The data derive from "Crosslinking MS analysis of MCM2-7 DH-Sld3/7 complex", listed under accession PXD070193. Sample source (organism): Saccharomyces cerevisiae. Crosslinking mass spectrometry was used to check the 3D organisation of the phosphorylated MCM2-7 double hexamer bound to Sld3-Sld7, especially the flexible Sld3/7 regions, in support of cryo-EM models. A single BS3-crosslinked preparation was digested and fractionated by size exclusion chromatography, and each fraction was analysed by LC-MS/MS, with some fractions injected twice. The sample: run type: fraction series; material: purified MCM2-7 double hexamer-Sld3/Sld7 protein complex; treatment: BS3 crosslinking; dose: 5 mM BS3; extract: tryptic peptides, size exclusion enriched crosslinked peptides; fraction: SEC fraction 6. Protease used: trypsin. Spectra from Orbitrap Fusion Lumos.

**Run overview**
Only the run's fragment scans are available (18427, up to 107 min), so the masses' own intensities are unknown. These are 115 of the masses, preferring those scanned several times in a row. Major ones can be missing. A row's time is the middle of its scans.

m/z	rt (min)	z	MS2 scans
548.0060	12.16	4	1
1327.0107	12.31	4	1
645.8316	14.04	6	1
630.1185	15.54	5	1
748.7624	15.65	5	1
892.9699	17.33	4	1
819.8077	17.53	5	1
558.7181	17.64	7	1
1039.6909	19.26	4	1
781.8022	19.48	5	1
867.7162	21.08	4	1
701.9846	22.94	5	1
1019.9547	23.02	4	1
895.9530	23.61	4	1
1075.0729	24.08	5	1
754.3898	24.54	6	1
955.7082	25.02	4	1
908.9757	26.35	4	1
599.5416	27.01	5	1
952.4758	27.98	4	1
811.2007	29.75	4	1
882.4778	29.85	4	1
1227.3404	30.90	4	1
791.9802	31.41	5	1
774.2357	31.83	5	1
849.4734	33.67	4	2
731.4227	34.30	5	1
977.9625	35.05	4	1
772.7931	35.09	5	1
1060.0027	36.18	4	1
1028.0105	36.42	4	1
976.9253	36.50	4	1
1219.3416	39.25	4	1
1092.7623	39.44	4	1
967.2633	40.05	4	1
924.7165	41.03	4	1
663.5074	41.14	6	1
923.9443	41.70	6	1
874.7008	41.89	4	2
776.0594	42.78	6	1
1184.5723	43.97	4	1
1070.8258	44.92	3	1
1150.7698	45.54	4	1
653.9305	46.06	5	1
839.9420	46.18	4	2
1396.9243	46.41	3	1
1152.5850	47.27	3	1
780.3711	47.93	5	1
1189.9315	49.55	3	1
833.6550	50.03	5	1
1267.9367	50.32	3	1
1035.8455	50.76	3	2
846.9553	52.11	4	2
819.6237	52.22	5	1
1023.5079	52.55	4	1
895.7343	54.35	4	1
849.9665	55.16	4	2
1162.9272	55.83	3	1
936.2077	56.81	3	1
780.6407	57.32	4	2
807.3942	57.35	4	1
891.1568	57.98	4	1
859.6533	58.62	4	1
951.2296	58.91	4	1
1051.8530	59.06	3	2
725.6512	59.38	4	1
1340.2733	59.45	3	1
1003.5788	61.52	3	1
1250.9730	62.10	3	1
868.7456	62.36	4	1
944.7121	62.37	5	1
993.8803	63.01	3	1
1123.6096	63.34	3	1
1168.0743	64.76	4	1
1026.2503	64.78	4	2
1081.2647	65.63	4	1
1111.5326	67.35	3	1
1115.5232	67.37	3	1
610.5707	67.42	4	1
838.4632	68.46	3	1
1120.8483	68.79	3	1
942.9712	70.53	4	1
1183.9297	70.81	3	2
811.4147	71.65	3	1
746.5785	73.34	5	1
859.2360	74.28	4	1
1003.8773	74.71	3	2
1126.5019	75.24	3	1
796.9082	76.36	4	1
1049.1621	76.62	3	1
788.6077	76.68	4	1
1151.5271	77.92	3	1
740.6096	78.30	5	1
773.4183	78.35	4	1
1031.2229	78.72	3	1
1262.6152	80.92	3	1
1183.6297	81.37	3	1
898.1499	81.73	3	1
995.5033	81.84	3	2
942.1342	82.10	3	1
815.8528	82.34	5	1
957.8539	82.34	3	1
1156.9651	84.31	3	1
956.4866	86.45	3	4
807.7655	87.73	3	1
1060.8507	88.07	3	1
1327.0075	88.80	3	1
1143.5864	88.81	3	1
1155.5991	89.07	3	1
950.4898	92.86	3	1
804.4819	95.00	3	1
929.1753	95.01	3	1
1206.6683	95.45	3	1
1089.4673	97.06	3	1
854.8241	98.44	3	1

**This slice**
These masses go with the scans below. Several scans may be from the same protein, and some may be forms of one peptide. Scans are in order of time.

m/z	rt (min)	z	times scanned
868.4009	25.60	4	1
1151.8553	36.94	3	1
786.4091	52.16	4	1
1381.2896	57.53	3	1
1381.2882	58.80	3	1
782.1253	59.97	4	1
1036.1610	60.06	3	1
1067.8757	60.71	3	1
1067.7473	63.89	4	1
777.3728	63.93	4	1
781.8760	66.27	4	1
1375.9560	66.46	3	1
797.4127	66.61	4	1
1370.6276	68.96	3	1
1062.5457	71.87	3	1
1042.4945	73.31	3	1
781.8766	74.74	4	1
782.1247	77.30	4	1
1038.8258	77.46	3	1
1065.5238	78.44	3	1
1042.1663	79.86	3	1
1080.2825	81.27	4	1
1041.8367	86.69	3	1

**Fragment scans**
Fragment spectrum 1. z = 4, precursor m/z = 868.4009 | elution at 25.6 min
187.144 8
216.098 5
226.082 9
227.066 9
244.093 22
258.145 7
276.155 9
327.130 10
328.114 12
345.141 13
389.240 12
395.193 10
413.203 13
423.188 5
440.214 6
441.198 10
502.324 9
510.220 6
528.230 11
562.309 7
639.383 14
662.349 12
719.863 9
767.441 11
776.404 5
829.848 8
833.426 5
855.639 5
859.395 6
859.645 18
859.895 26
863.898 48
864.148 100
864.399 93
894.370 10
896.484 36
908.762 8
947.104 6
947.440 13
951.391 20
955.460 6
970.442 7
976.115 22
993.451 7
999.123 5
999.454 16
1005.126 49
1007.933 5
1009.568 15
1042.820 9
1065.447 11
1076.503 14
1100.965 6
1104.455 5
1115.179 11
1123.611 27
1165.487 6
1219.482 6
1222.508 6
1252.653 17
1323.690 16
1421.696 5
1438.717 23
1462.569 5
Ranked matches: {"QDTLSSDATRNENEDENLDAENIEQHLLEK": "99%"}
Interpreted peaks: 864.148: p-NH3⁴⁺; 864.399: p-NH3⁴⁺ 13C; 1005.126: y26³⁺; 863.898: p-H2O⁴⁺; 896.484: y7; 1123.611: y9; 1438.717: y12; 244.093: b2; 976.115: y25³⁺; 951.391: b17-H2O²⁺; 1252.653: y10; 1323.690: y11; 1009.568: y8; 1076.503: y28³⁺; 639.383: y5; 947.440: y24³⁺ 13C; 345.141: b3; 328.114: b3-NH3; 662.349: y11²⁺; 389.240: y3; 528.230: b5-NH3; 767.441: y6; 1065.447: b19-H2O²⁺; 327.130: b3-H2O; 894.370: b16-H2O²⁺; 441.198: b4-NH3; 226.082: b2-H2O; 502.324: y4; 276.155: y2; 1042.820: y27³⁺; 227.066: b2-NH3; 719.863: y12²⁺; 829.848: b15-H2O²⁺; 908.762: y23³⁺; 562.309: y9²⁺; 258.145: y2-H2O; 947.104: y24³⁺; 1222.508: b22-H2O²⁺; 1165.487: b21-H2O²⁺; 440.214: b4-H2O; 1100.965: b20-H2O²⁺; 955.460: y16²⁺; 1421.696: y12-NH3; 776.404: y13²⁺; 216.098: a2; 1007.933: b18-H2O²⁺; 833.426: y14²⁺

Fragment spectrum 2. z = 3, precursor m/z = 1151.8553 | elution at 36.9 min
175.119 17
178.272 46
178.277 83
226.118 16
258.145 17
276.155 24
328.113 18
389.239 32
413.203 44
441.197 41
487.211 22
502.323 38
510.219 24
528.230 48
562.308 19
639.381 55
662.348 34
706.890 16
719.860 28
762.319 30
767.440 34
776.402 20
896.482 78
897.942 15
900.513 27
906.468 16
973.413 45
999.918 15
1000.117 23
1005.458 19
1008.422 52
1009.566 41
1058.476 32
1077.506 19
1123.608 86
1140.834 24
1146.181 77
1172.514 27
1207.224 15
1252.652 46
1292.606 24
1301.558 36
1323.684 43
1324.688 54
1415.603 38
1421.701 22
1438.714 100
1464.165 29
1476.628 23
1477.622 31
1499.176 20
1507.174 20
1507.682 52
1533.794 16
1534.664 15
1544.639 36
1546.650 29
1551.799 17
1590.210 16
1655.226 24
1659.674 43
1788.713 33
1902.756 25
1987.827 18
Against scan 1, this peptide measures about 17.03 Da lighter. Shared peaks include that scan's y9, y9²⁺, y10, y11, y11²⁺, y12, y12²⁺ and y13²⁺. Shifted by that mass: scan 1's b3 to 328.113.
Ranked matches: {"(-17.03)-QDTLSSDATRNENEDENLDAENIEQHLLEK": "99%"}
Interpreted peaks: 1438.714: y12; 1123.608: y9; 896.482: y7; 1146.181: p-NH3³⁺; 639.381: y5; 1324.688: y11 13C; 1008.422: b18²⁺; 1507.682: y26²⁺ 13C; 528.230: b5; 1252.652: y10; 413.203: a4; 1659.674: b15; 1323.684: y11; 1009.566: y8; 441.197: b4; 502.323: y4; 1415.603: b13; 1301.558: b12; 1544.639: b14; 767.440: y6; 662.348: y11²⁺; 1788.713: b16; 389.239: y3; 1058.476: b10; 719.860: y12²⁺; 1172.514: b11; 1902.756: b17; 510.219: b5-H2O; 276.155: y2; 1476.628: b26²⁺; 1421.701: y12-NH3; 1507.174: y26²⁺; 776.402: y13²⁺; 562.308: y9²⁺; 328.113: b3; 1551.799: y13; 258.145: y2-H2O; 1533.794: y13-H2O; 897.942: y15²⁺; 999.918: b18-NH3²⁺

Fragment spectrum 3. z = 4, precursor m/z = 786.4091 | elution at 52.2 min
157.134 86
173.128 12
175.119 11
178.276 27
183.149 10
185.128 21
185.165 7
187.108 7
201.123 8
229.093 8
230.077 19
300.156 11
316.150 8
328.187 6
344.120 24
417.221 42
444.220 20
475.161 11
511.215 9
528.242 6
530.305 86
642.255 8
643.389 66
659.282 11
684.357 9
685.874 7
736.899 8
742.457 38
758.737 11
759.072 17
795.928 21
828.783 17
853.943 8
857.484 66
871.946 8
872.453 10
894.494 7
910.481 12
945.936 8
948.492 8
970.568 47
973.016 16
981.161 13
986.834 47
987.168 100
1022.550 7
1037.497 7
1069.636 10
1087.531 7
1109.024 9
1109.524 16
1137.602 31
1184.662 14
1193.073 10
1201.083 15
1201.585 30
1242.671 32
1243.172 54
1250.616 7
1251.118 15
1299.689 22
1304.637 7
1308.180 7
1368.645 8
Ranked matches: {"AIDNNMPLPTKEIDYKDDVLDVILNQR": "99%"}
Interpreted peaks: 987.168: y25³⁺ 13C; 530.305: y4; 157.134: a2; 643.389: y5; 857.484: y7; 1243.172: y21²⁺ 13C; 986.834: y25³⁺; 970.568: y8; 417.221: y3; 742.457: y6; 1242.671: y21²⁺; 1137.602: y19²⁺; 1201.585: b21²⁺ 13C; 344.120: int(DNN); 1299.689: y11; 185.128: b2; 795.928: y13²⁺; 230.077: int(DN); 759.072: y19³⁺ 13C; 828.783: y21³⁺; 1201.083: b21²⁺; 1251.118: b22²⁺ 13C; 1184.662: y10; 910.481: y23³⁺; 758.737: y19³⁺; 175.119: y1; 300.156: b3; 475.161: int(DNNM); 659.282: b6; 1069.636: y9; 684.357: int(PTKEID); 511.215: b5-NH3; 229.093: int(NN); 948.492: y24³⁺; 642.255: b6-NH3; 1037.497: b18²⁺; 1250.616: b22²⁺; 1308.180: y22²⁺; 528.242: b5; 328.187: int(DVL)

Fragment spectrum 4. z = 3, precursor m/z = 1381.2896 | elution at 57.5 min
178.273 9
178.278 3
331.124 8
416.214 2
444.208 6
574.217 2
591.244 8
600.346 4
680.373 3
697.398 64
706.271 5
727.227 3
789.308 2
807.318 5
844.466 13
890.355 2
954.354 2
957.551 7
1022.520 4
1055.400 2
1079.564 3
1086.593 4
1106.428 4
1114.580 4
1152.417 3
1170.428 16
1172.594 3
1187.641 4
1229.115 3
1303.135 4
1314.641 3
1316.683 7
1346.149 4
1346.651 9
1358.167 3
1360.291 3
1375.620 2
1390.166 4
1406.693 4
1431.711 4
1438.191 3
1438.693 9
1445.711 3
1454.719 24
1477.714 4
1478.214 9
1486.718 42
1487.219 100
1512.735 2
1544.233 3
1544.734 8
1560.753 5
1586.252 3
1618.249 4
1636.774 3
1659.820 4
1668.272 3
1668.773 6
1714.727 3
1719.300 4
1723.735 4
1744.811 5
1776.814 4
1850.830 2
Ranked matches: {"SENLM(+31.99)DTTMDPPSSM(+15.99)NDALREVVEDETELFPPNLTR": "55%", "SENLMDTTM(+31.99)DPPSSM(+15.99)NDALREVVEDETELFPPNLTR": "35%"}
The site of the modification is ambiguous.
Interpreted peaks (top candidate): 1487.219: y26²⁺ 13C; 697.398: y6; 1486.718: y26²⁺; 1454.719: y26-CH4SO²⁺; 1170.428: b10; 844.466: y7; 1478.214: y26-NH3²⁺; 1346.651: y23²⁺ 13C; 1438.693: y25²⁺ 13C; 331.124: b3; 1544.734: y27²⁺ 13C; 957.551: y8; 1316.683: y11; 444.208: b4; 1560.753: y13; 1086.593: y9; 1187.641: y10; 600.346: y5; 1114.580: y19²⁺; 1431.711: y12; 1659.820: y14; 1022.520: y17²⁺; 1346.149: y23²⁺; 1477.714: y26-H2O²⁺; 1152.417: b10-H2O; 1714.727: b30-NH3²⁺; 1544.233: y27²⁺; 680.373: y6-NH3; 1438.191: y25²⁺; 1229.115: y21²⁺; 416.214: a4; 1055.400: b9; 1375.620: p-NH3³⁺

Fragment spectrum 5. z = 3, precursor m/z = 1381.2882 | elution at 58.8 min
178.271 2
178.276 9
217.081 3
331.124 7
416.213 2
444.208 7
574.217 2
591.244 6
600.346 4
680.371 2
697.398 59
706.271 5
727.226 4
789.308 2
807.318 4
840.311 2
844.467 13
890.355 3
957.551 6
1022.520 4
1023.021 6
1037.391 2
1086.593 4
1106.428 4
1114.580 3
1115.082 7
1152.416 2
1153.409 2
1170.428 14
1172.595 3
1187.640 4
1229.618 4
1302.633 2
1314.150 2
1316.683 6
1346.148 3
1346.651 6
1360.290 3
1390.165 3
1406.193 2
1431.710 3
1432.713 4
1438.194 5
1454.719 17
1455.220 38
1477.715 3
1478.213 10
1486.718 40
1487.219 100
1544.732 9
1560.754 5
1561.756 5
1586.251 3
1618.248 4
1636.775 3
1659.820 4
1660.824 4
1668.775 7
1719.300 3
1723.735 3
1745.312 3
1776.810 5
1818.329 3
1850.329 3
Ranked matches: {"SENLMDTTM(+31.99)DPPSSM(+15.99)NDALREVVEDETELFPPNLTR": "90%"}
Interpreted peaks: 1487.219: y26²⁺ 13C; 697.398: y6; 1486.718: y26²⁺; 1455.220: y26-CH4SO²⁺ 13C; 1454.719: y26-CH4SO²⁺; 1170.428: b10; 844.467: y7; 1478.213: y26-NH3²⁺; 1115.082: y19²⁺ 13C; 444.208: b4; 331.124: b3; 1316.683: y11; 957.551: y8; 1346.651: y23²⁺ 13C; 1023.021: y17²⁺ 13C; 1561.756: y13 13C; 1438.194: y25²⁺; 1560.754: y13; 1187.640: y10; 1086.593: y9; 1660.824: y14 13C; 1432.713: y12 13C; 1022.520: y17²⁺; 1659.820: y14; 600.346: y5; 1431.710: y12; 1114.580: y19²⁺; 1346.148: y23²⁺; 217.081: b2; 1477.715: y26-H2O²⁺; 1037.391: b9-H2O; 1314.150: y23-CH4SO²⁺; 680.371: y6-NH3; 1153.409: b10-NH3; 416.213: a4; 1406.193: y25-CH4SO²⁺; 1152.416: b10-H2O; 1302.633: y22²⁺

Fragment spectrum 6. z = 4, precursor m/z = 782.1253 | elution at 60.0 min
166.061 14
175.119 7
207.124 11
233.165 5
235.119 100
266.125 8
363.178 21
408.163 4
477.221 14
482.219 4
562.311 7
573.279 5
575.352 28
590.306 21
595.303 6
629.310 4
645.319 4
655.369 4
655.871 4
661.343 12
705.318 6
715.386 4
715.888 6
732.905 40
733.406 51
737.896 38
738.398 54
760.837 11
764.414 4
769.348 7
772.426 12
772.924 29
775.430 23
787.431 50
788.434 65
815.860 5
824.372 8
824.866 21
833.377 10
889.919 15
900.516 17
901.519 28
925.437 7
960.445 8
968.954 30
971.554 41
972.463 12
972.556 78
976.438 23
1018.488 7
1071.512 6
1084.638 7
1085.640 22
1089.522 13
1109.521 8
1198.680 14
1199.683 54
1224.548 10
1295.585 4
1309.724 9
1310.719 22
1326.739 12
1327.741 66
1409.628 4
Ranked matches: {"FLQGTQADDLVSAIQQNAN(+0.98)HFTELFC(+57.02)R as its M+1 isotope": "90%"}
Interpreted peaks: 968.954: y16²⁺; 976.438: b9; 824.866: y13-NH3²⁺; 889.919: y14²⁺; 1089.522: b10; 972.463: y7; 760.837: y12-NH3²⁺; 1224.548: y9; 833.377: y13²⁺; 1109.521: y8; 960.445: y16-NH3²⁺; 824.372: y13-H2O²⁺; 175.119: y1; 925.437: y15²⁺; 1018.488: y17²⁺; 769.348: y12²⁺; 705.318: y11²⁺; 1071.512: b10-H2O; 595.303: y4; 233.165: a2; 1409.628: y11; 482.219: y3; 1295.585: y10

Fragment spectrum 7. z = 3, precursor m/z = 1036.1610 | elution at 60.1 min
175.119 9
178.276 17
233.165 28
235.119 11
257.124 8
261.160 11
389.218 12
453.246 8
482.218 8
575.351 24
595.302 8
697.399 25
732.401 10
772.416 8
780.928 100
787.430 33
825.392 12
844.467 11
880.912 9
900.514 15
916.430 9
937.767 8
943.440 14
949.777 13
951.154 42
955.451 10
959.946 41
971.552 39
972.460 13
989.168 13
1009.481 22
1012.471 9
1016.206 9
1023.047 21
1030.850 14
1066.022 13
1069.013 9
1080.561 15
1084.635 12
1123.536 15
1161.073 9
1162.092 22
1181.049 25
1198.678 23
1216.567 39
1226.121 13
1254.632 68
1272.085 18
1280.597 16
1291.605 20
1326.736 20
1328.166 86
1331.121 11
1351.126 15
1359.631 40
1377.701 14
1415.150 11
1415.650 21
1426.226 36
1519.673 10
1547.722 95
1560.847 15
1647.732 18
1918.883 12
Ranked matches: {"FLQGTQADDLVSAIQQN(-17.03)ANHFTELFC(+57.02)R": "35%", "FLQGTQADDLVSAIQQNAN(-17.03)HFTELFC(+57.02)R": "30%", "FLQGTQADDLVSAIQQ(-17.03)NANHFTELFC(+57.02)R": "5%"}
The site of the modification is ambiguous.
Interpreted peaks (top candidate): 959.946: y16²⁺; 1359.631: y24²⁺; 1216.567: y21²⁺; 233.165: a2; 1181.049: y20²⁺; 1009.481: y17²⁺; 1415.650: y25-NH3²⁺ 13C; 1647.732: y13; 1272.085: y22-NH3²⁺; 1280.597: y22²⁺; 1351.126: y24-NH3²⁺; 1123.536: y19²⁺; 1066.022: y18²⁺; 972.460: y7; 389.218: b3; 1918.883: y16; 825.392: y6; 1331.121: y23²⁺; 1415.150: y25-NH3²⁺; 261.160: b2; 1519.673: y12; 916.430: y15²⁺; 175.119: y1; 880.912: y14²⁺; 595.302: y4; 482.218: y3

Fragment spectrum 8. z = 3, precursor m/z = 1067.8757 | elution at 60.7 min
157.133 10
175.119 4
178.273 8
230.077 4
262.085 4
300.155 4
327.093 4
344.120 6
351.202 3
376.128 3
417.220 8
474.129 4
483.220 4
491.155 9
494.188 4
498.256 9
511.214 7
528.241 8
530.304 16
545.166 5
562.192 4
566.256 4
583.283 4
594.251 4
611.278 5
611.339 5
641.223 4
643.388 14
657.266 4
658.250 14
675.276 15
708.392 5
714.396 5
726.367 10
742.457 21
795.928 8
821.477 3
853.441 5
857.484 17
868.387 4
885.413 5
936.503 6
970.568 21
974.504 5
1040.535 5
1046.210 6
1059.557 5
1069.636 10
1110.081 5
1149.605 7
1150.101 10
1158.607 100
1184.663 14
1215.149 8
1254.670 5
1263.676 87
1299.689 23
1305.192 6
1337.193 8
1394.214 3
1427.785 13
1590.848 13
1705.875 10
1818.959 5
Ranked matches: {"AIDNNM(+15.99)PLPTK(+42.01)EIDYKDDVLDVILNQR as its M+1 isotope": "99%"}
Interpreted peaks: 1158.607: y19²⁺; 1263.676: y21²⁺; 1299.689: y11; 742.457: y6; 970.568: y8; 857.484: y7; 530.304: y4; 675.276: b6; 643.388: y5; 658.250: b6-NH3; 1184.663: y10; 1590.848: y13; 1427.785: y12; 1069.636: y9; 726.367: int(PTK(+42.01)EID); 1705.875: y14; 1150.101: y19-NH3²⁺; 157.133: a2; 491.155: int(DNNM(+15.99)); 498.256: int(PTK(+42.01)E); 528.241: b5; 1337.193: y22²⁺; 795.928: y13²⁺; 1215.149: y20²⁺; 417.220: y3; 511.214: b5-NH3; 1149.605: y19-H2O²⁺; 1046.210: p-CH4SO³⁺; 1305.192: y22-CH4SO²⁺; 344.120: int(DNN); 611.339: int(PTK(+42.01)EI); 885.413: b8; 1254.670: y21-H2O²⁺; 974.504: y16²⁺; 714.396: y12²⁺; 853.441: y14²⁺; 1059.557: y17²⁺; 1818.959: y15; 611.278: b6-CH4SO; 708.392: int(PLPTK(+42.01)E); 1110.081: y18²⁺; 868.387: b8-NH3; 230.077: int(DN); 175.119: y1; 657.266: b6-H2O; 300.155: b3; 262.085: int(NM(+15.99)); 1394.214: y23²⁺; 376.128: int(NNM(+15.99))

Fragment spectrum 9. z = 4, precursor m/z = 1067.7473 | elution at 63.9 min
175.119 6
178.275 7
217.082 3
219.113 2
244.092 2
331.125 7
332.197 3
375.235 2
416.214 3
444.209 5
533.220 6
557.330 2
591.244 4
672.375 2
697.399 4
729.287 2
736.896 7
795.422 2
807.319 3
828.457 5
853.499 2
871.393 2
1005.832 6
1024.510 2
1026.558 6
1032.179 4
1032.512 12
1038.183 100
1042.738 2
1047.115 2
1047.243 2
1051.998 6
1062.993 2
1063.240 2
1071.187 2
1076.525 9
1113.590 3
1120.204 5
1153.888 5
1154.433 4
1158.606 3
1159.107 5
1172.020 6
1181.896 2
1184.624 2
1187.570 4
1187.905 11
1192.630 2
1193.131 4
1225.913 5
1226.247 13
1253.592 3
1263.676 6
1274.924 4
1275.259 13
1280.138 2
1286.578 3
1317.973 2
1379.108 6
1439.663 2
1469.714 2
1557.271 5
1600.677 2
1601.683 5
Ranked matches: {"SENLM(+15.99)DTTMDPPSSMNDALREVVEDETELFPPNLTRR as its M+2 isotope": "75%", "SENLM(+15.99)DTTMDPPSSMN(+0.98)DALREVVEDETELFPPNLTRR as its M+1 isotope": "15%"}
A deamidated peptide is hard to tell from a heavier isotope of the unmodified one.
Interpreted peaks (top candidate): 1038.183: y27³⁺; 1226.247: y32³⁺ 13C; 1275.259: y33³⁺ 13C; 1187.905: y31³⁺ 13C; 1076.525: y28³⁺; 331.125: b3; 736.896: y12²⁺; 175.119: y1; 1005.832: y26³⁺; 1120.204: y29³⁺; 444.209: b4; 1153.888: y30³⁺; 1225.913: y32³⁺; 1274.924: y33³⁺; 1193.131: y20²⁺ 13C; 1154.433: b10; 591.244: b5; 1187.570: y31³⁺; 217.082: b2; 416.214: a4; 807.319: b7; 795.422: y20³⁺; 244.092: int(EN); 672.375: y11²⁺; 1192.630: y20²⁺; 1063.240: p-NH3⁴⁺ 13C; 1062.993: p-NH3⁴⁺; 853.499: y7; 557.330: y9²⁺

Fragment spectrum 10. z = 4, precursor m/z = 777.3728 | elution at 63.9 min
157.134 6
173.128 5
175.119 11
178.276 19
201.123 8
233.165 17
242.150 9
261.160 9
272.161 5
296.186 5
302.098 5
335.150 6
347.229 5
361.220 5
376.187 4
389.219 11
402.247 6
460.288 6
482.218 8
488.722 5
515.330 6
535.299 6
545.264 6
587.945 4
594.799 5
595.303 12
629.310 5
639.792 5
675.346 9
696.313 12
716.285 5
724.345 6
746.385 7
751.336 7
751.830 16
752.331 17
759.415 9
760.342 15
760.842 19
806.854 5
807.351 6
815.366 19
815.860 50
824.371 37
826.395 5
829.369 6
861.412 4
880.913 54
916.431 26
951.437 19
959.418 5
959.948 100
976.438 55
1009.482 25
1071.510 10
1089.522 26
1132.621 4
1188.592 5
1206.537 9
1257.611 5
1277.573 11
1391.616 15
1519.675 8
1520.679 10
Ranked matches: {"FLQGTQADDLVSAIQQNAN(-17.03)HFTELFC(+57.02)R": "65%", "FLQGTQADDLVSAIQQN(-17.03)ANHFTELFC(+57.02)R": "5%"}
The site of the modification is ambiguous.
Interpreted peaks (top candidate): 959.948: y16²⁺; 976.438: b9; 880.913: y14²⁺; 815.860: y13-NH3²⁺; 824.371: y13²⁺; 916.431: y15²⁺; 1089.522: b10; 1009.482: y17²⁺; 760.842: y12²⁺ 13C; 815.366: y13-H2O²⁺; 951.437: y16-NH3²⁺; 233.165: a2; 752.331: y12-NH3²⁺ 13C; 751.830: y12-NH3²⁺; 1391.616: y11; 760.342: y12²⁺; 696.313: y11²⁺; 595.303: y4; 175.119: y1; 1277.573: y10; 389.219: b3; 1071.510: b10-H2O; 1520.679: y12 13C; 1206.537: y9; 242.150: int(LQ); 675.346: b6; 261.160: b2; 1519.675: y12; 482.218: y3; 751.336: y12-H2O²⁺; 746.385: b7; 724.345: y5; 335.150: y2; 1257.611: b12-H2O; 361.220: a3; 959.418: b9-NH3; 272.161: int(SAI); 1188.592: b11; 302.098: int(ADD); 861.412: b8

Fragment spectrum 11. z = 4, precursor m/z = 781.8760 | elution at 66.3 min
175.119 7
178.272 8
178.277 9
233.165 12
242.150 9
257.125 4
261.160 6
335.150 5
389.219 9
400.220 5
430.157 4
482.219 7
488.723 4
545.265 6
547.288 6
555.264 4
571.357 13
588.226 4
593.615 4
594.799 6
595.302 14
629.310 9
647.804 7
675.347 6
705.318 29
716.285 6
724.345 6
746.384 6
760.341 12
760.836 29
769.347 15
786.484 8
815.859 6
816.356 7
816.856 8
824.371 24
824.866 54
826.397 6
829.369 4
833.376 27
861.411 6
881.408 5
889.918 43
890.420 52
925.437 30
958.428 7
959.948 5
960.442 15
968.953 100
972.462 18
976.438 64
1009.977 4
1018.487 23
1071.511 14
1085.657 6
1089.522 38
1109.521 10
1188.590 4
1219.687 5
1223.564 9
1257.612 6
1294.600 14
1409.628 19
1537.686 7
Ranked matches: {"FLQGTQADDLVSAIQQN(+0.98)ANHFTELFC(+57.02)R": "99%"}
Interpreted peaks: 968.953: y16²⁺; 976.438: b9; 824.866: y13-NH3²⁺; 890.420: y14²⁺ 13C; 889.918: y14²⁺; 1089.522: b10; 925.437: y15²⁺; 705.318: y11²⁺; 760.836: y12-NH3²⁺; 833.376: y13²⁺; 824.371: y13-H2O²⁺; 1018.487: y17²⁺; 1409.628: y11; 972.462: y7; 960.442: y16-NH3²⁺; 769.347: y12²⁺; 595.302: y4; 1294.600: y10; 1071.511: b10-H2O; 233.165: a2; 760.341: y12-H2O²⁺; 1109.521: y8; 389.219: b3; 242.150: int(LQ); 1223.564: y9; 647.804: y10²⁺; 175.119: y1; 482.219: y3; 958.428: b9-H2O; 1537.686: y12; 724.345: y5; 547.288: b5; 675.347: b6; 746.384: b7; 861.411: b8; 1257.612: b12-H2O; 261.160: b2; 959.948: y16-H2O²⁺; 335.150: y2; 400.220: int(LQGT); 881.408: y14-NH3²⁺; 555.264: y8²⁺; 430.157: int(QADD); 1009.977: y17-NH3²⁺; 257.125: int(QQ); 593.615: y14³⁺; 1188.590: b11

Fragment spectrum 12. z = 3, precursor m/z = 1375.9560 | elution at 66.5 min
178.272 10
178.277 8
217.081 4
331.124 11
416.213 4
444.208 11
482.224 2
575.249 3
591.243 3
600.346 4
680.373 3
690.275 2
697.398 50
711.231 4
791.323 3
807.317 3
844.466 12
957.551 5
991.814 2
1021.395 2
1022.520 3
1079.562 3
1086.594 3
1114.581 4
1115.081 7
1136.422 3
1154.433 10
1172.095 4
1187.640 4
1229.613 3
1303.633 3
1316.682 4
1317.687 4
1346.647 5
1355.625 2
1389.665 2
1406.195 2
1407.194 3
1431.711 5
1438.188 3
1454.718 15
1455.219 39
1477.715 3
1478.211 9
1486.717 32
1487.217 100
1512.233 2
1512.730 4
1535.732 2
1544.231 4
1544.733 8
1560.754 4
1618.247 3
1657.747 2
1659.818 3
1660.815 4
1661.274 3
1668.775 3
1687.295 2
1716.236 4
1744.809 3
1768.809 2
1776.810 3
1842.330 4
Against scan 5, this peptide measures about 16.00 Da lighter. Recurring here: that scan's y11, y12, y13, y14, y17²⁺, y19²⁺, y25²⁺ and y26²⁺. Shifted by that mass: that scan's b10 to 1154.433.
Ranked matches: {"SENLMDTTM(+15.99)DPPSSM(+15.99)NDALREVVEDETELFPPNLTR": "90%", "SENLM(+15.99)DTTMDPPSSM(+15.99)NDALREVVEDETELFPPNLTR": "10%"}
The site of the modification is ambiguous.
Interpreted peaks (top candidate): 1487.217: y26²⁺ 13C; 697.398: y6; 1455.219: y26-CH4SO²⁺ 13C; 1486.717: y26²⁺; 1454.718: y26-CH4SO²⁺; 844.466: y7; 331.124: b3; 444.208: b4; 1154.433: b10; 1478.211: y26-NH3²⁺; 1544.733: y27²⁺ 13C; 1115.081: y19²⁺ 13C; 957.551: y8; 1431.711: y12; 1317.687: y11 13C; 1560.754: y13; 1114.581: y19²⁺; 1512.730: y27-CH4SO²⁺ 13C; 1187.640: y10; 217.081: b2; 1316.682: y11; 416.213: a4; 1660.815: y14 13C; 600.346: y5; 1172.095: y20²⁺; 1544.231: y27²⁺; 1136.422: b10-H2O; 1438.188: y25²⁺; 1477.715: y26-H2O²⁺; 1086.594: y9; 1659.818: y14; 575.249: b5; 680.373: y6-NH3; 791.323: b7; 1022.520: y17²⁺; 690.275: b6; 1389.665: y24²⁺; 1021.395: b9-H2O; 1406.195: y25-CH4SO²⁺; 1512.233: y27-CH4SO²⁺

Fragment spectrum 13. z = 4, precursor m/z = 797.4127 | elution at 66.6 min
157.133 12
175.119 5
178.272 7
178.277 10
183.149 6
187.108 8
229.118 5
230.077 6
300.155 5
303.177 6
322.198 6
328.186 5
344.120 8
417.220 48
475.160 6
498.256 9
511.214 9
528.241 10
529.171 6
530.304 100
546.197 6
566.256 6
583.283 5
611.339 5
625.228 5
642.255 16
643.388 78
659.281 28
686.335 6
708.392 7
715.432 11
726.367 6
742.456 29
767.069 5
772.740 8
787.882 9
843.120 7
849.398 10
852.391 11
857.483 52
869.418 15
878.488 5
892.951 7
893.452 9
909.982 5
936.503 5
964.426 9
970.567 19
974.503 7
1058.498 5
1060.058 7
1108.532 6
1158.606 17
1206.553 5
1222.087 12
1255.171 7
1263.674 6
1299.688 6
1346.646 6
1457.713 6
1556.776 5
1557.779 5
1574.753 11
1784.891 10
Ranked matches: {"AIDNNMPLPTK(+42.01)EIDYKDDVLDVILNQR as its M+2 isotope": "98%"}
Interpreted peaks: 530.304: y4; 643.388: y5; 857.483: y7; 417.220: y3; 742.456: y6; 659.281: b6; 970.567: y8; 1158.606: y19²⁺; 642.255: b6-NH3; 869.418: b8; 1222.087: b21²⁺; 157.133: a2; 852.391: b8-NH3; 528.241: b5; 511.214: b5-NH3; 498.256: int(PTK(+42.01)E); 344.120: int(DNN); 772.740: y19³⁺; 1255.171: y21-NH3²⁺; 708.392: int(PLPTK(+42.01)E); 974.503: y16²⁺; 322.198: y5²⁺; 726.367: int(PTK(+42.01)EID); 475.160: int(DNNM); 303.177: y2; 230.077: int(DN); 1299.688: y11; 1263.674: y21²⁺; 175.119: y1; 300.155: b3; 611.339: int(PTK(+42.01)EI); 229.118: int(ID); 909.982: y15²⁺; 1058.498: b18²⁺; 328.186: int(DVL)

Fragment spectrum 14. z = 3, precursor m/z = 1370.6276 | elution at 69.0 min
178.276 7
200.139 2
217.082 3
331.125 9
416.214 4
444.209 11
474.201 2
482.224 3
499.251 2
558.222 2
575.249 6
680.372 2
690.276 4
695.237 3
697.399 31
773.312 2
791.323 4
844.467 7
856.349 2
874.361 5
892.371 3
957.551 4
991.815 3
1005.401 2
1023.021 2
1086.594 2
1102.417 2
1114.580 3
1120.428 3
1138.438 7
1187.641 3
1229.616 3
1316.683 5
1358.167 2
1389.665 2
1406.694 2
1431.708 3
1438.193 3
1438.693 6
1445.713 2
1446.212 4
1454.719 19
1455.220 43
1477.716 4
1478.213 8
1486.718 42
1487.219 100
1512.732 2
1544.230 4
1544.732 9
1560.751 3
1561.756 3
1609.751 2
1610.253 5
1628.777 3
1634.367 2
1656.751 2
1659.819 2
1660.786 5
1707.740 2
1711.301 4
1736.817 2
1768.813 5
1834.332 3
Against scan 12, the neutral mass is about 15.99 Da lighter. Recurring here: that scan's y12, y13, y14, y19²⁺, y24²⁺, y25²⁺, y26²⁺ and y27²⁺. Moved by the same mass: that scan's b10 to 1138.438.
Ranked matches: {"SENLMDTTMDPPSSM(+15.99)NDALREVVEDETELFPPNLTR": "99%"}
Interpreted peaks: 1487.219: y26²⁺ 13C; 1455.220: y26-CH4SO²⁺ 13C; 1486.718: y26²⁺; 697.399: y6; 1454.719: y26-CH4SO²⁺; 444.209: b4; 331.125: b3; 1544.732: y27²⁺ 13C; 1478.213: y26-NH3²⁺; 844.467: y7; 1138.438: b10; 1438.693: y25²⁺ 13C; 575.249: b5; 1316.683: y11; 1610.253: y28²⁺ 13C; 874.361: b8-H2O; 416.214: a4; 690.276: b6; 957.551: y8; 791.323: b7; 1544.230: y27²⁺; 1477.716: y26-H2O²⁺; 1114.580: y19²⁺; 1431.708: y12; 1187.641: y10; 892.371: b8; 1438.193: y25²⁺; 1561.756: y13 13C; 1120.428: b10-H2O; 217.082: b2; 1560.751: y13; 1086.594: y9; 1005.401: b9-H2O; 773.312: b7-H2O; 558.222: b5-NH3; 474.201: int(NLMD); 680.372: y6-NH3; 1659.819: y14; 1389.665: y24²⁺; 1609.751: y28²⁺

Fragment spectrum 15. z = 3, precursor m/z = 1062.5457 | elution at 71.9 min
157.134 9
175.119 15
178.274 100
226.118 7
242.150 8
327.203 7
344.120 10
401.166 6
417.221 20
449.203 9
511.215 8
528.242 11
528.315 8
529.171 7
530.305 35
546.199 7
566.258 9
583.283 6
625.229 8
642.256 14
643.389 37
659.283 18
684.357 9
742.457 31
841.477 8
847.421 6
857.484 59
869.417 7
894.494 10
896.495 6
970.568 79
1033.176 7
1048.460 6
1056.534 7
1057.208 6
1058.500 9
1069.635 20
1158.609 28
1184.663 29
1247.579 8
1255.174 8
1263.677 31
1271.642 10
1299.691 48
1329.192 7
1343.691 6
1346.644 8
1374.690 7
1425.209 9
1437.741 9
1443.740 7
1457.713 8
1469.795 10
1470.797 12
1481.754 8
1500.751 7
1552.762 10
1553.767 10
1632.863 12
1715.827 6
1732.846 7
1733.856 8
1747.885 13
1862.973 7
Ranked matches: {"AIDNNMPLPTKEIDYK(+42.01)DDVLDVILNQR as its M+1 isotope": "99%"}
Interpreted peaks: 970.568: y8; 857.484: y7; 1299.691: y11; 643.389: y5; 530.305: y4; 1263.677: y21²⁺; 742.457: y6; 1184.663: y10; 1158.609: y19²⁺; 417.221: y3; 1069.635: y9; 659.283: b6; 175.119: y1; 642.256: b6-NH3; 1747.885: y14; 1470.797: y12 13C; 1632.863: y13; 528.242: b5; 344.120: int(DNN); 1469.795: y12; 1553.767: b14 13C; 1552.762: b14; 157.134: a2; 1437.741: b13; 1058.500: b18²⁺; 449.203: int(DYK(+42.01)); 684.357: int(PTKEID); 1255.174: y21-NH3²⁺; 511.215: b5-NH3; 869.417: b8; 1500.751: y25²⁺; 327.203: int(PTK); 1329.192: y22²⁺; 1056.534: p-NH3³⁺; 1715.827: b15; 401.166: int(K(+42.01)DD)

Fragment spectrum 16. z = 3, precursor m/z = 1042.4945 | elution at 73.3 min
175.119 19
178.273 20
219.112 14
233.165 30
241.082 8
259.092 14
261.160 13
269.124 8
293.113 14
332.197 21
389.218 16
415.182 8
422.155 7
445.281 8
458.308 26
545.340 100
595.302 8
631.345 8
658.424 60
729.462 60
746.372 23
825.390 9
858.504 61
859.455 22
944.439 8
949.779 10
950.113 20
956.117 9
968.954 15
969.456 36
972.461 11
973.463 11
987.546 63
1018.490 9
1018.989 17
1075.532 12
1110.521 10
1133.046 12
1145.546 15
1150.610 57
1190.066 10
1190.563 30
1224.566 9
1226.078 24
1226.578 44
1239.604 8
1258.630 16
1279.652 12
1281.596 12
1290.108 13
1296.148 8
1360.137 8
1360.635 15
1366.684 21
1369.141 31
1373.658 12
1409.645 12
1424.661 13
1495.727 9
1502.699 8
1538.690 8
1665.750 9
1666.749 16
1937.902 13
Compared with scan 11, this peptide measures about 0.99 Da heavier. The peaks in common include that scan's b2, b3, y1, y4, y7 and y11. Moved by the same mass, divided by the ion's charge: that scan's y9 to 1224.566, y12 to 1538.690, y16²⁺ to 969.456, y17²⁺ to 1018.989.
Ranked matches: {"FLQGTQADDLVSAIQQ(+0.98)NAN(+0.98)HFTELFC(+57.02)R": "85%", "FLQGTQADDLVSAIQQN(+0.98)AN(+0.98)HFTELFC(+57.02)R": "5%"}
The site of the modification is ambiguous.
Interpreted peaks (top candidate): 1226.578: y21²⁺ 13C; 969.456: y16²⁺; 1369.141: y24²⁺; 233.165: a2; 1190.563: y20²⁺; 1226.078: y21²⁺; 175.119: y1; 1018.989: y17²⁺; 1666.749: y13; 1258.630: b12-NH3; 389.218: b3; 1360.635: y24-NH3²⁺; 1290.108: y22²⁺; 1424.661: y25-NH3²⁺; 261.160: b2; 1937.902: y16; 1133.046: y19²⁺; 1281.596: y22-NH3²⁺; 1075.532: y18²⁺; 1409.645: y11; 973.463: y7 13C; 972.461: y7; 825.390: y6; 1224.566: y9; 595.302: y4; 1538.690: y12; 1360.137: y24-H2O²⁺

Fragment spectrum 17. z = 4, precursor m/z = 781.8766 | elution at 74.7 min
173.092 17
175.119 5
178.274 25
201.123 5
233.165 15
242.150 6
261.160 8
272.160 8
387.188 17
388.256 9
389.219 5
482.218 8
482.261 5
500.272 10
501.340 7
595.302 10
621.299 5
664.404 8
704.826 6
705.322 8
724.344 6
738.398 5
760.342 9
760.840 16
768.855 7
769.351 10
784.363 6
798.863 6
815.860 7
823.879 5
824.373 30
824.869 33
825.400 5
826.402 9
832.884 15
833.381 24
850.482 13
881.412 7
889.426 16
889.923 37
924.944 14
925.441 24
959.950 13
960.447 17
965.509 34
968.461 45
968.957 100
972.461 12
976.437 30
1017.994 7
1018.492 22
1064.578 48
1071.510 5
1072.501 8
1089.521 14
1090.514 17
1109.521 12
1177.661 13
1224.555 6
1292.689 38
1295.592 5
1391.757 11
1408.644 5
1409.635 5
The same precursor as scan 11, but 8 min later. A modification may sit on another residue here, which would move the fragments between the two sites. The peaks in common include that scan's y11, y11²⁺, y12²⁺, y13²⁺, y14²⁺, y15²⁺, y16²⁺ and y17²⁺.
Ranked matches: {"FLQGTQADDLVSAIQQNAN(+0.98)HFTELFC(+57.02)R": "98%"}
Interpreted peaks: 968.957: y16²⁺; 889.923: y14²⁺; 824.869: y13-NH3²⁺; 976.437: b9; 824.373: y13-H2O²⁺; 833.381: y13²⁺; 925.441: y15²⁺; 1018.492: y17²⁺; 960.447: y16-NH3²⁺; 760.840: y12-NH3²⁺; 233.165: a2; 1089.521: b10; 959.950: y16-H2O²⁺; 972.461: y7; 1109.521: y8; 769.351: y12²⁺; 595.302: y4; 760.342: y12-H2O²⁺; 482.218: y3; 272.160: int(SAI); 1072.501: b10-NH3; 705.322: y11²⁺; 261.160: b2; 881.412: y14-NH3²⁺; 724.344: y5; 1224.555: y9; 242.150: int(LQ); 1409.635: y11; 175.119: y1; 1071.510: b10-H2O; 1295.592: y10; 389.219: b3; 825.400: y6

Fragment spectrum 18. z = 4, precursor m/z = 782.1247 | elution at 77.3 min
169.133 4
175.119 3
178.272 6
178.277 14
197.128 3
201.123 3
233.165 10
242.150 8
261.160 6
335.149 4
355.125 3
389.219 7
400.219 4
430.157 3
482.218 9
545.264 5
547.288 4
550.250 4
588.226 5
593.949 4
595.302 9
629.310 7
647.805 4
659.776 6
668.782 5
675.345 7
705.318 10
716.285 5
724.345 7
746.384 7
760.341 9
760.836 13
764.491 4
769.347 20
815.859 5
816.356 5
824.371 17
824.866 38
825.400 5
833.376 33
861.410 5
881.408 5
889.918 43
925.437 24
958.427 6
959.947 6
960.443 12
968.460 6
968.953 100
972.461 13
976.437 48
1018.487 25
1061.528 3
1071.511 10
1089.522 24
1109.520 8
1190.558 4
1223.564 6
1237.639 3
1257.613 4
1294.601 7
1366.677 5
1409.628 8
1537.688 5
Ranked matches: {"FLQGTQADDLVSAIQQN(+0.98)ANHFTELFC(+57.02)R as its M+1 isotope": "90%"}
Interpreted peaks: 968.953: y16²⁺; 976.437: b9; 889.918: y14²⁺; 824.866: y13-NH3²⁺; 833.376: y13²⁺; 1018.487: y17²⁺; 1089.522: b10; 925.437: y15²⁺; 769.347: y12²⁺; 824.371: y13-H2O²⁺; 972.461: y7; 760.836: y12-NH3²⁺; 960.443: y16-NH3²⁺; 1071.511: b10-H2O; 233.165: a2; 705.318: y11²⁺; 482.218: y3; 595.302: y4; 760.341: y12-H2O²⁺; 1409.628: y11; 242.150: int(LQ); 1109.520: y8; 1294.601: y10; 389.219: b3; 746.384: b7; 724.345: y5; 675.345: b6; 261.160: b2; 959.947: y16-H2O²⁺; 1223.564: y9; 958.427: b9-H2O; 861.410: b8; 1537.688: y12; 825.400: y6; 881.408: y14-NH3²⁺; 1257.613: b12-H2O; 335.149: y2; 547.288: b5; 647.805: y10²⁺; 400.219: int(LQGT); 1061.528: a10; 430.157: int(QADD); 175.119: y1

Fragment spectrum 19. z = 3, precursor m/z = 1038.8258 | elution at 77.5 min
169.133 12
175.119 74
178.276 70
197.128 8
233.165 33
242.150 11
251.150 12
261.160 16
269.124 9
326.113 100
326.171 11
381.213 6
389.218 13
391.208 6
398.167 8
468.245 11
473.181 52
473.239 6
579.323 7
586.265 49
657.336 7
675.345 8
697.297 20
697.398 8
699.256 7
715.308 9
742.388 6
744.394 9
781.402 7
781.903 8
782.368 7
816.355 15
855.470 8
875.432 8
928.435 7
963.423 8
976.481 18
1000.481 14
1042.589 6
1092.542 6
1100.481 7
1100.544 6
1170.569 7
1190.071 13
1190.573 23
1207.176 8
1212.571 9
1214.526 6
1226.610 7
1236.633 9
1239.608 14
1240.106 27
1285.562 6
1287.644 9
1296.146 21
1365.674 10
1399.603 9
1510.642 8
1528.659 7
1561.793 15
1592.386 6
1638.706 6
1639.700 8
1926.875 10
Compared with scan 11, the neutral mass is about 10.02 Da lighter. The peaks in common include scan 11's b2, b3, b6 and y1. Moved by the same mass: that scan's y11 to 1399.603.
Ranked matches: {"FLQGTQADDLVSAIQQNANHFTELFC(+47.98)R": "90%"}
Interpreted peaks: 326.113: y2; 175.119: y1; 473.181: y3; 586.265: y4; 233.165: a2; 697.297: y5-H2O; 261.160: b2; 816.355: y6; 389.218: b3; 242.150: int(LQ); 1926.875: y16; 715.308: y5; 1399.603: y11; 1639.700: y13-NH3 13C; 963.423: y7; 675.345: b6; 1510.642: y12-NH3; 1100.481: y8; 657.336: b6-H2O; 1170.569: b11-H2O; 1214.526: y9; 1285.562: y10; 1638.706: y13-NH3

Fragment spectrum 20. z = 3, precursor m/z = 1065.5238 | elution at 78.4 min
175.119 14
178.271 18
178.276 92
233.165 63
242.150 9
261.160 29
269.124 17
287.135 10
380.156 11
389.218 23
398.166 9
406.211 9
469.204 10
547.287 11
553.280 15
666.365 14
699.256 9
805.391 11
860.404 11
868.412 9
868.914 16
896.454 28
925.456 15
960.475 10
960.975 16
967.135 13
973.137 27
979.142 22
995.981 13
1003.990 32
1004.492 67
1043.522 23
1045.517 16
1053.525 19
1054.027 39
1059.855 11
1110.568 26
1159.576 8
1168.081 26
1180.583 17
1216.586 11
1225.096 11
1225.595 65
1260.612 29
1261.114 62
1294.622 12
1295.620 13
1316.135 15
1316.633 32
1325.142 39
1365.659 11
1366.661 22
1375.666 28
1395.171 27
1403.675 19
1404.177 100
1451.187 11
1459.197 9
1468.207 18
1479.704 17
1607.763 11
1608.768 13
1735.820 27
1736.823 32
Against scan 16, this peptide measures about 69.09 Da heavier. Recurring here: scan 16's b2 and b3. Shifted by that mass, divided by the ion's charge: scan 16's y12 to 1607.763 (y13 here), y13 to 1735.820 (y14 here), y16²⁺ to 1003.990 (y17²⁺ here), y17²⁺ to 1053.525 (y18²⁺ here), y20²⁺ to 1225.096 (y21²⁺ here).
Ranked matches: {"FLQGTQADDLVSAIQQNANHFTELFC(+57.02)RA": "90%"}
Interpreted peaks: 1004.492: y17²⁺ 13C; 233.165: a2; 1261.114: y22²⁺ 13C; 1054.027: y18²⁺ 13C; 1003.990: y17²⁺; 1736.823: y14 13C; 1316.633: y23-NH3²⁺ 13C; 1260.612: y22²⁺; 261.160: b2; 896.454: y7; 1735.820: y14; 1395.171: b25²⁺; 1043.522: y8; 389.218: b3; 1366.661: y24-NH3²⁺; 1403.675: y25²⁺; 1053.525: y18²⁺; 1180.583: y9; 1479.704: y12; 868.914: y14²⁺ 13C; 960.975: y16²⁺ 13C; 1316.135: y23-NH3²⁺; 1608.768: y13 13C; 1295.620: y10 13C; 1294.622: y10; 1607.763: y13; 1059.855: p-NH3³⁺; 1365.659: y11; 1216.586: y21-NH3²⁺; 547.287: b5; 1225.096: y21²⁺; 960.475: y16²⁺; 1459.197: y26-NH3²⁺; 868.412: y14²⁺

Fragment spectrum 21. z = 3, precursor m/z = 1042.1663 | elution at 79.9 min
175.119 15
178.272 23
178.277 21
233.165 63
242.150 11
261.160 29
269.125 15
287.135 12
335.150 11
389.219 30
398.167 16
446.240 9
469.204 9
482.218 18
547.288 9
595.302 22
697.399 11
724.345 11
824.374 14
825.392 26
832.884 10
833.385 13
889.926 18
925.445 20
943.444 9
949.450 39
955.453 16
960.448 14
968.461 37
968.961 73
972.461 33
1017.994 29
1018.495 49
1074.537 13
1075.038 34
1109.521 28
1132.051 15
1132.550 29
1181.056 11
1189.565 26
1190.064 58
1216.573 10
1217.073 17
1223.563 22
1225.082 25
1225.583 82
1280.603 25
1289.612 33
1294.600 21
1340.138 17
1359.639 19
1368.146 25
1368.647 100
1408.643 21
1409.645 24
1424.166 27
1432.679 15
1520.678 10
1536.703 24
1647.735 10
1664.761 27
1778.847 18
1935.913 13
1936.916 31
Same neutral mass as scan 17, at another charge, but 5 min later. A modification may sit on another residue here, which would move the fragments between the two sites. Shared peaks include scan 17's b3, y1, y3, y4, y5, y6, y7 and y8.
Ranked matches: {"FLQGTQ(+0.98)ADDLVSAIQQNANHFTELFC(+57.02)R": "50%", "FLQGTQADDLVSAIQQNANHFTELFC(+57.02)R as its M+1 isotope": "30%"}
A deamidated peptide is hard to tell from a heavier isotope of the unmodified one.
Interpreted peaks (top candidate): 1368.647: y24²⁺; 968.961: y16²⁺ 13C; 233.165: a2; 1018.495: y17²⁺ 13C; 968.461: y16²⁺; 972.461: y7; 1289.612: y22²⁺; 1936.916: y16 13C; 389.219: b3; 1017.994: y17²⁺; 1132.550: y19²⁺ 13C; 261.160: b2; 1109.521: y8; 1424.166: y25-NH3²⁺; 1664.761: y13; 1189.565: b11; 825.392: y6; 1280.603: y22-H2O²⁺; 1225.082: y21²⁺; 1409.645: y11 13C; 1536.703: y12; 1223.563: y9; 595.302: y4; 1294.600: y10; 1408.643: y11; 1359.639: y24-H2O²⁺; 482.218: y3; 1217.073: y21-NH3²⁺ 13C; 1340.138: y23²⁺; 955.453: y25³⁺; 269.125: int(QGT-H2O); 1132.051: y19²⁺; 1432.679: y25²⁺; 175.119: y1; 824.374: y13-NH3²⁺; 1935.913: y16; 1074.537: y18²⁺; 833.385: y13²⁺ 13C; 287.135: int(QGT); 335.150: y2; 724.345: y5; 1181.056: y20-NH3²⁺; 242.150: int(LQ); 832.884: y13²⁺; 1647.735: y13-NH3; 1216.573: y21-NH3²⁺; 547.288: b5; 446.240: b4

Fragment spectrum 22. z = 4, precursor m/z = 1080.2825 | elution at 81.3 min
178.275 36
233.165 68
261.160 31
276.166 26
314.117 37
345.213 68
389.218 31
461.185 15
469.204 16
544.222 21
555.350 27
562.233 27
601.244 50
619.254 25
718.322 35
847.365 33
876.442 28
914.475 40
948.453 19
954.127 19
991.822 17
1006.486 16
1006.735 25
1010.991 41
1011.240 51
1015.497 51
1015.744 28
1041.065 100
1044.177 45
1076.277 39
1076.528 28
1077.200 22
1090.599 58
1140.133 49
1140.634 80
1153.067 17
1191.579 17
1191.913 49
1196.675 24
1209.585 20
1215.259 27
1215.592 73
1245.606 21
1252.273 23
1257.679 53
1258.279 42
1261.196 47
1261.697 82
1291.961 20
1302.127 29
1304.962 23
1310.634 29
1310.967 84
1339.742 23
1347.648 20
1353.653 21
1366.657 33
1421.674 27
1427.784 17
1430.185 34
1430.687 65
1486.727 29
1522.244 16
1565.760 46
Relative to scan 20, the neutral mass is about 1123.55 Da heavier. The peaks in common include that scan's b2 and b3. Shifted by that mass, divided by the ion's charge: that scan's y14²⁺ to 1430.185 (y24²⁺ here), y16²⁺ to 1522.244 (y26²⁺ here), y17²⁺ to 1565.760 (y27²⁺ here).
Ranked matches: {"FLQGTQADDLVSAIQQNANHFTELFC(+57.02)RAIDNNMPLPTK": "90%"}
Interpreted peaks: 1310.967: y35³⁺ 13C; 1215.592: y32³⁺ 13C; 345.213: y3; 233.165: a2; 1430.687: y24²⁺ 13C; 1191.913: y31³⁺ 13C; 1565.760: y27²⁺; 1044.177: y27³⁺; 914.475: y8; 1430.185: y24²⁺; 389.218: b3; 261.160: b2; 1302.127: y22²⁺; 1310.634: y35³⁺; 1486.727: y25²⁺; 1076.528: b20²⁺; 1215.259: y32³⁺; 555.350: y5; 1421.674: y24-NH3²⁺; 1077.200: y28³⁺; 1209.585: y20²⁺; 1191.579: y31³⁺; 1522.244: y26²⁺

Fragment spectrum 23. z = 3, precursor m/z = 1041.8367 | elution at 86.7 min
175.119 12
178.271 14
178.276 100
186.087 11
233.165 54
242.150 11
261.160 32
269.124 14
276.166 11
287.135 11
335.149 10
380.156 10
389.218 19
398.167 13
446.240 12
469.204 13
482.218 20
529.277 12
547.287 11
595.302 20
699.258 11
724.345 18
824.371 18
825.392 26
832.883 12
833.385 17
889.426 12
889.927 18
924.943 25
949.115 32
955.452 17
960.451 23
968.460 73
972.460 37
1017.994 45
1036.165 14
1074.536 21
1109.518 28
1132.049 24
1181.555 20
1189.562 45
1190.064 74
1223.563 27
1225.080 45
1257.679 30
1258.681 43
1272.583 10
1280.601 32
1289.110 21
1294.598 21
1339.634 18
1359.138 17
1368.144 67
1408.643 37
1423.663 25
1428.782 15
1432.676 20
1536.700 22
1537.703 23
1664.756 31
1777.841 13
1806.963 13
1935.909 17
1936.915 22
Relative to scan 11, this peptide measures about 0.99 Da lighter. Shared peaks include scan 11's y2, y3, y4, y5, y7, y8, y9 and y10. Shifted by that mass, divided by the ion's charge: that scan's y11 to 1408.643, y12 to 1536.700, y13²⁺ to 832.883, y14²⁺ to 889.426, y15²⁺ to 924.943.
Ranked matches: {"FLQGTQADDLVSAIQQNANHFTELFC(+57.02)R": "99%"}
Interpreted peaks: 1190.064: y20²⁺ 13C; 968.460: y16²⁺; 1368.144: y24²⁺; 233.165: a2; 1225.080: y21²⁺; 1189.562: y20²⁺; 1017.994: y17²⁺; 1408.643: y11; 972.460: y7; 1280.601: y22-NH3²⁺; 261.160: b2; 1664.756: y13; 1109.518: y8; 1223.563: y9; 825.392: y6; 924.943: y15²⁺; 1423.663: y25-NH3²⁺; 1132.049: y19²⁺; 1537.703: y12 13C; 1936.915: y16 13C; 1536.700: y12; 1289.110: y22²⁺; 1074.536: y18²⁺; 1294.598: y10; 482.218: y3; 595.302: y4; 389.218: b3; 889.927: y14²⁺ 13C; 1339.634: y23²⁺; 724.345: y5; 824.371: y13-NH3²⁺; 1935.909: y16; 1359.138: y24-H2O²⁺; 833.385: y13²⁺ 13C; 269.124: int(QGT-H2O); 1036.165: p-NH3³⁺; 1777.841: y14; 529.277: b5-H2O; 175.119: y1; 889.426: y14²⁺; 832.883: y13²⁺; 446.240: b4; 186.087: int(QG); 547.287: b5; 242.150: int(LQ); 287.135: int(QGT); 335.149: y2

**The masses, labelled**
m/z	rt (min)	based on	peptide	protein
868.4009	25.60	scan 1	QDTLSSDATRNENEDENLDAENIEQHLLEK	MCM7
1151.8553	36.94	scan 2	(-17.03)-QDTLSSDATRNENEDENLDAENIEQHLLEK	MCM7
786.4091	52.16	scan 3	AIDNNMPLPTKEIDYKDDVLDVILNQR	MCM7
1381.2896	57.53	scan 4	SENLM(+31.99)DTTMDPPSSM(+15.99)NDALREVVEDETELFPPNLTR (site uncertain)	MCM7
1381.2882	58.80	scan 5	SENLMDTTM(+31.99)DPPSSM(+15.99)NDALREVVEDETELFPPNLTR	MCM7
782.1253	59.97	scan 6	FLQGTQADDLVSAIQQNAN(+0.98)HFTELFC(+57.02)R as its M+1 isotope	MCM7
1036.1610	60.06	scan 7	FLQGTQADDLVSAIQQN(-17.03)ANHFTELFC(+57.02)R (only a guess)	MCM7, if the peptide is right
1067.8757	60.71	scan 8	AIDNNM(+15.99)PLPTK(+42.01)EIDYKDDVLDVILNQR as its M+1 isotope	MCM7
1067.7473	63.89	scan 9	SENLM(+15.99)DTTMDPPSSMNDALREVVEDETELFPPNLTRR as its M+2 isotope (uncertain)	MCM7
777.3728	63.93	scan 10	FLQGTQADDLVSAIQQNAN(-17.03)HFTELFC(+57.02)R (uncertain)	MCM7, if the peptide is right
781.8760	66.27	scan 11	FLQGTQADDLVSAIQQN(+0.98)ANHFTELFC(+57.02)R	MCM7
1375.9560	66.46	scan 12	SENLMDTTM(+15.99)DPPSSM(+15.99)NDALREVVEDETELFPPNLTR (site uncertain)	MCM7
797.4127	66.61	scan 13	AIDNNMPLPTK(+42.01)EIDYKDDVLDVILNQR as its M+2 isotope	MCM7
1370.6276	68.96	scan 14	SENLMDTTMDPPSSM(+15.99)NDALREVVEDETELFPPNLTR	MCM7
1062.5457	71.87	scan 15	AIDNNMPLPTKEIDYK(+42.01)DDVLDVILNQR as its M+1 isotope	MCM7
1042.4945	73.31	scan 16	FLQGTQADDLVSAIQQ(+0.98)NAN(+0.98)HFTELFC(+57.02)R (site uncertain)	MCM7
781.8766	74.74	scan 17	FLQGTQADDLVSAIQQNAN(+0.98)HFTELFC(+57.02)R	MCM7
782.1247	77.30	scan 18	FLQGTQADDLVSAIQQN(+0.98)ANHFTELFC(+57.02)R as its M+1 isotope	MCM7
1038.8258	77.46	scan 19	FLQGTQADDLVSAIQQNANHFTELFC(+47.98)R	MCM7
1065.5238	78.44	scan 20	FLQGTQADDLVSAIQQNANHFTELFC(+57.02)RA	MCM7
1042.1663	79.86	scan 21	FLQGTQ(+0.98)ADDLVSAIQQNANHFTELFC(+57.02)R (uncertain)	MCM7, if the peptide is right
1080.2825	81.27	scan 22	FLQGTQADDLVSAIQQNANHFTELFC(+57.02)RAIDNNMPLPTK	MCM7
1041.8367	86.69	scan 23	FLQGTQADDLVSAIQQNANHFTELFC(+57.02)R	MCM7

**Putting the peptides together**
- Scans 1, 2, 3, 4, 5, 6, 8, 9, 11, 12, 13, 14, 15, 16, 17, 18, 19, 20, 22 and 23: 7 peptides of DNA replication licensing factor MCM7 (MCM7, P38132). These scans cover residues 30-59, 93-146 and 163-199 of its 845 residues. Scans 7, 10 and 21 may belong here too.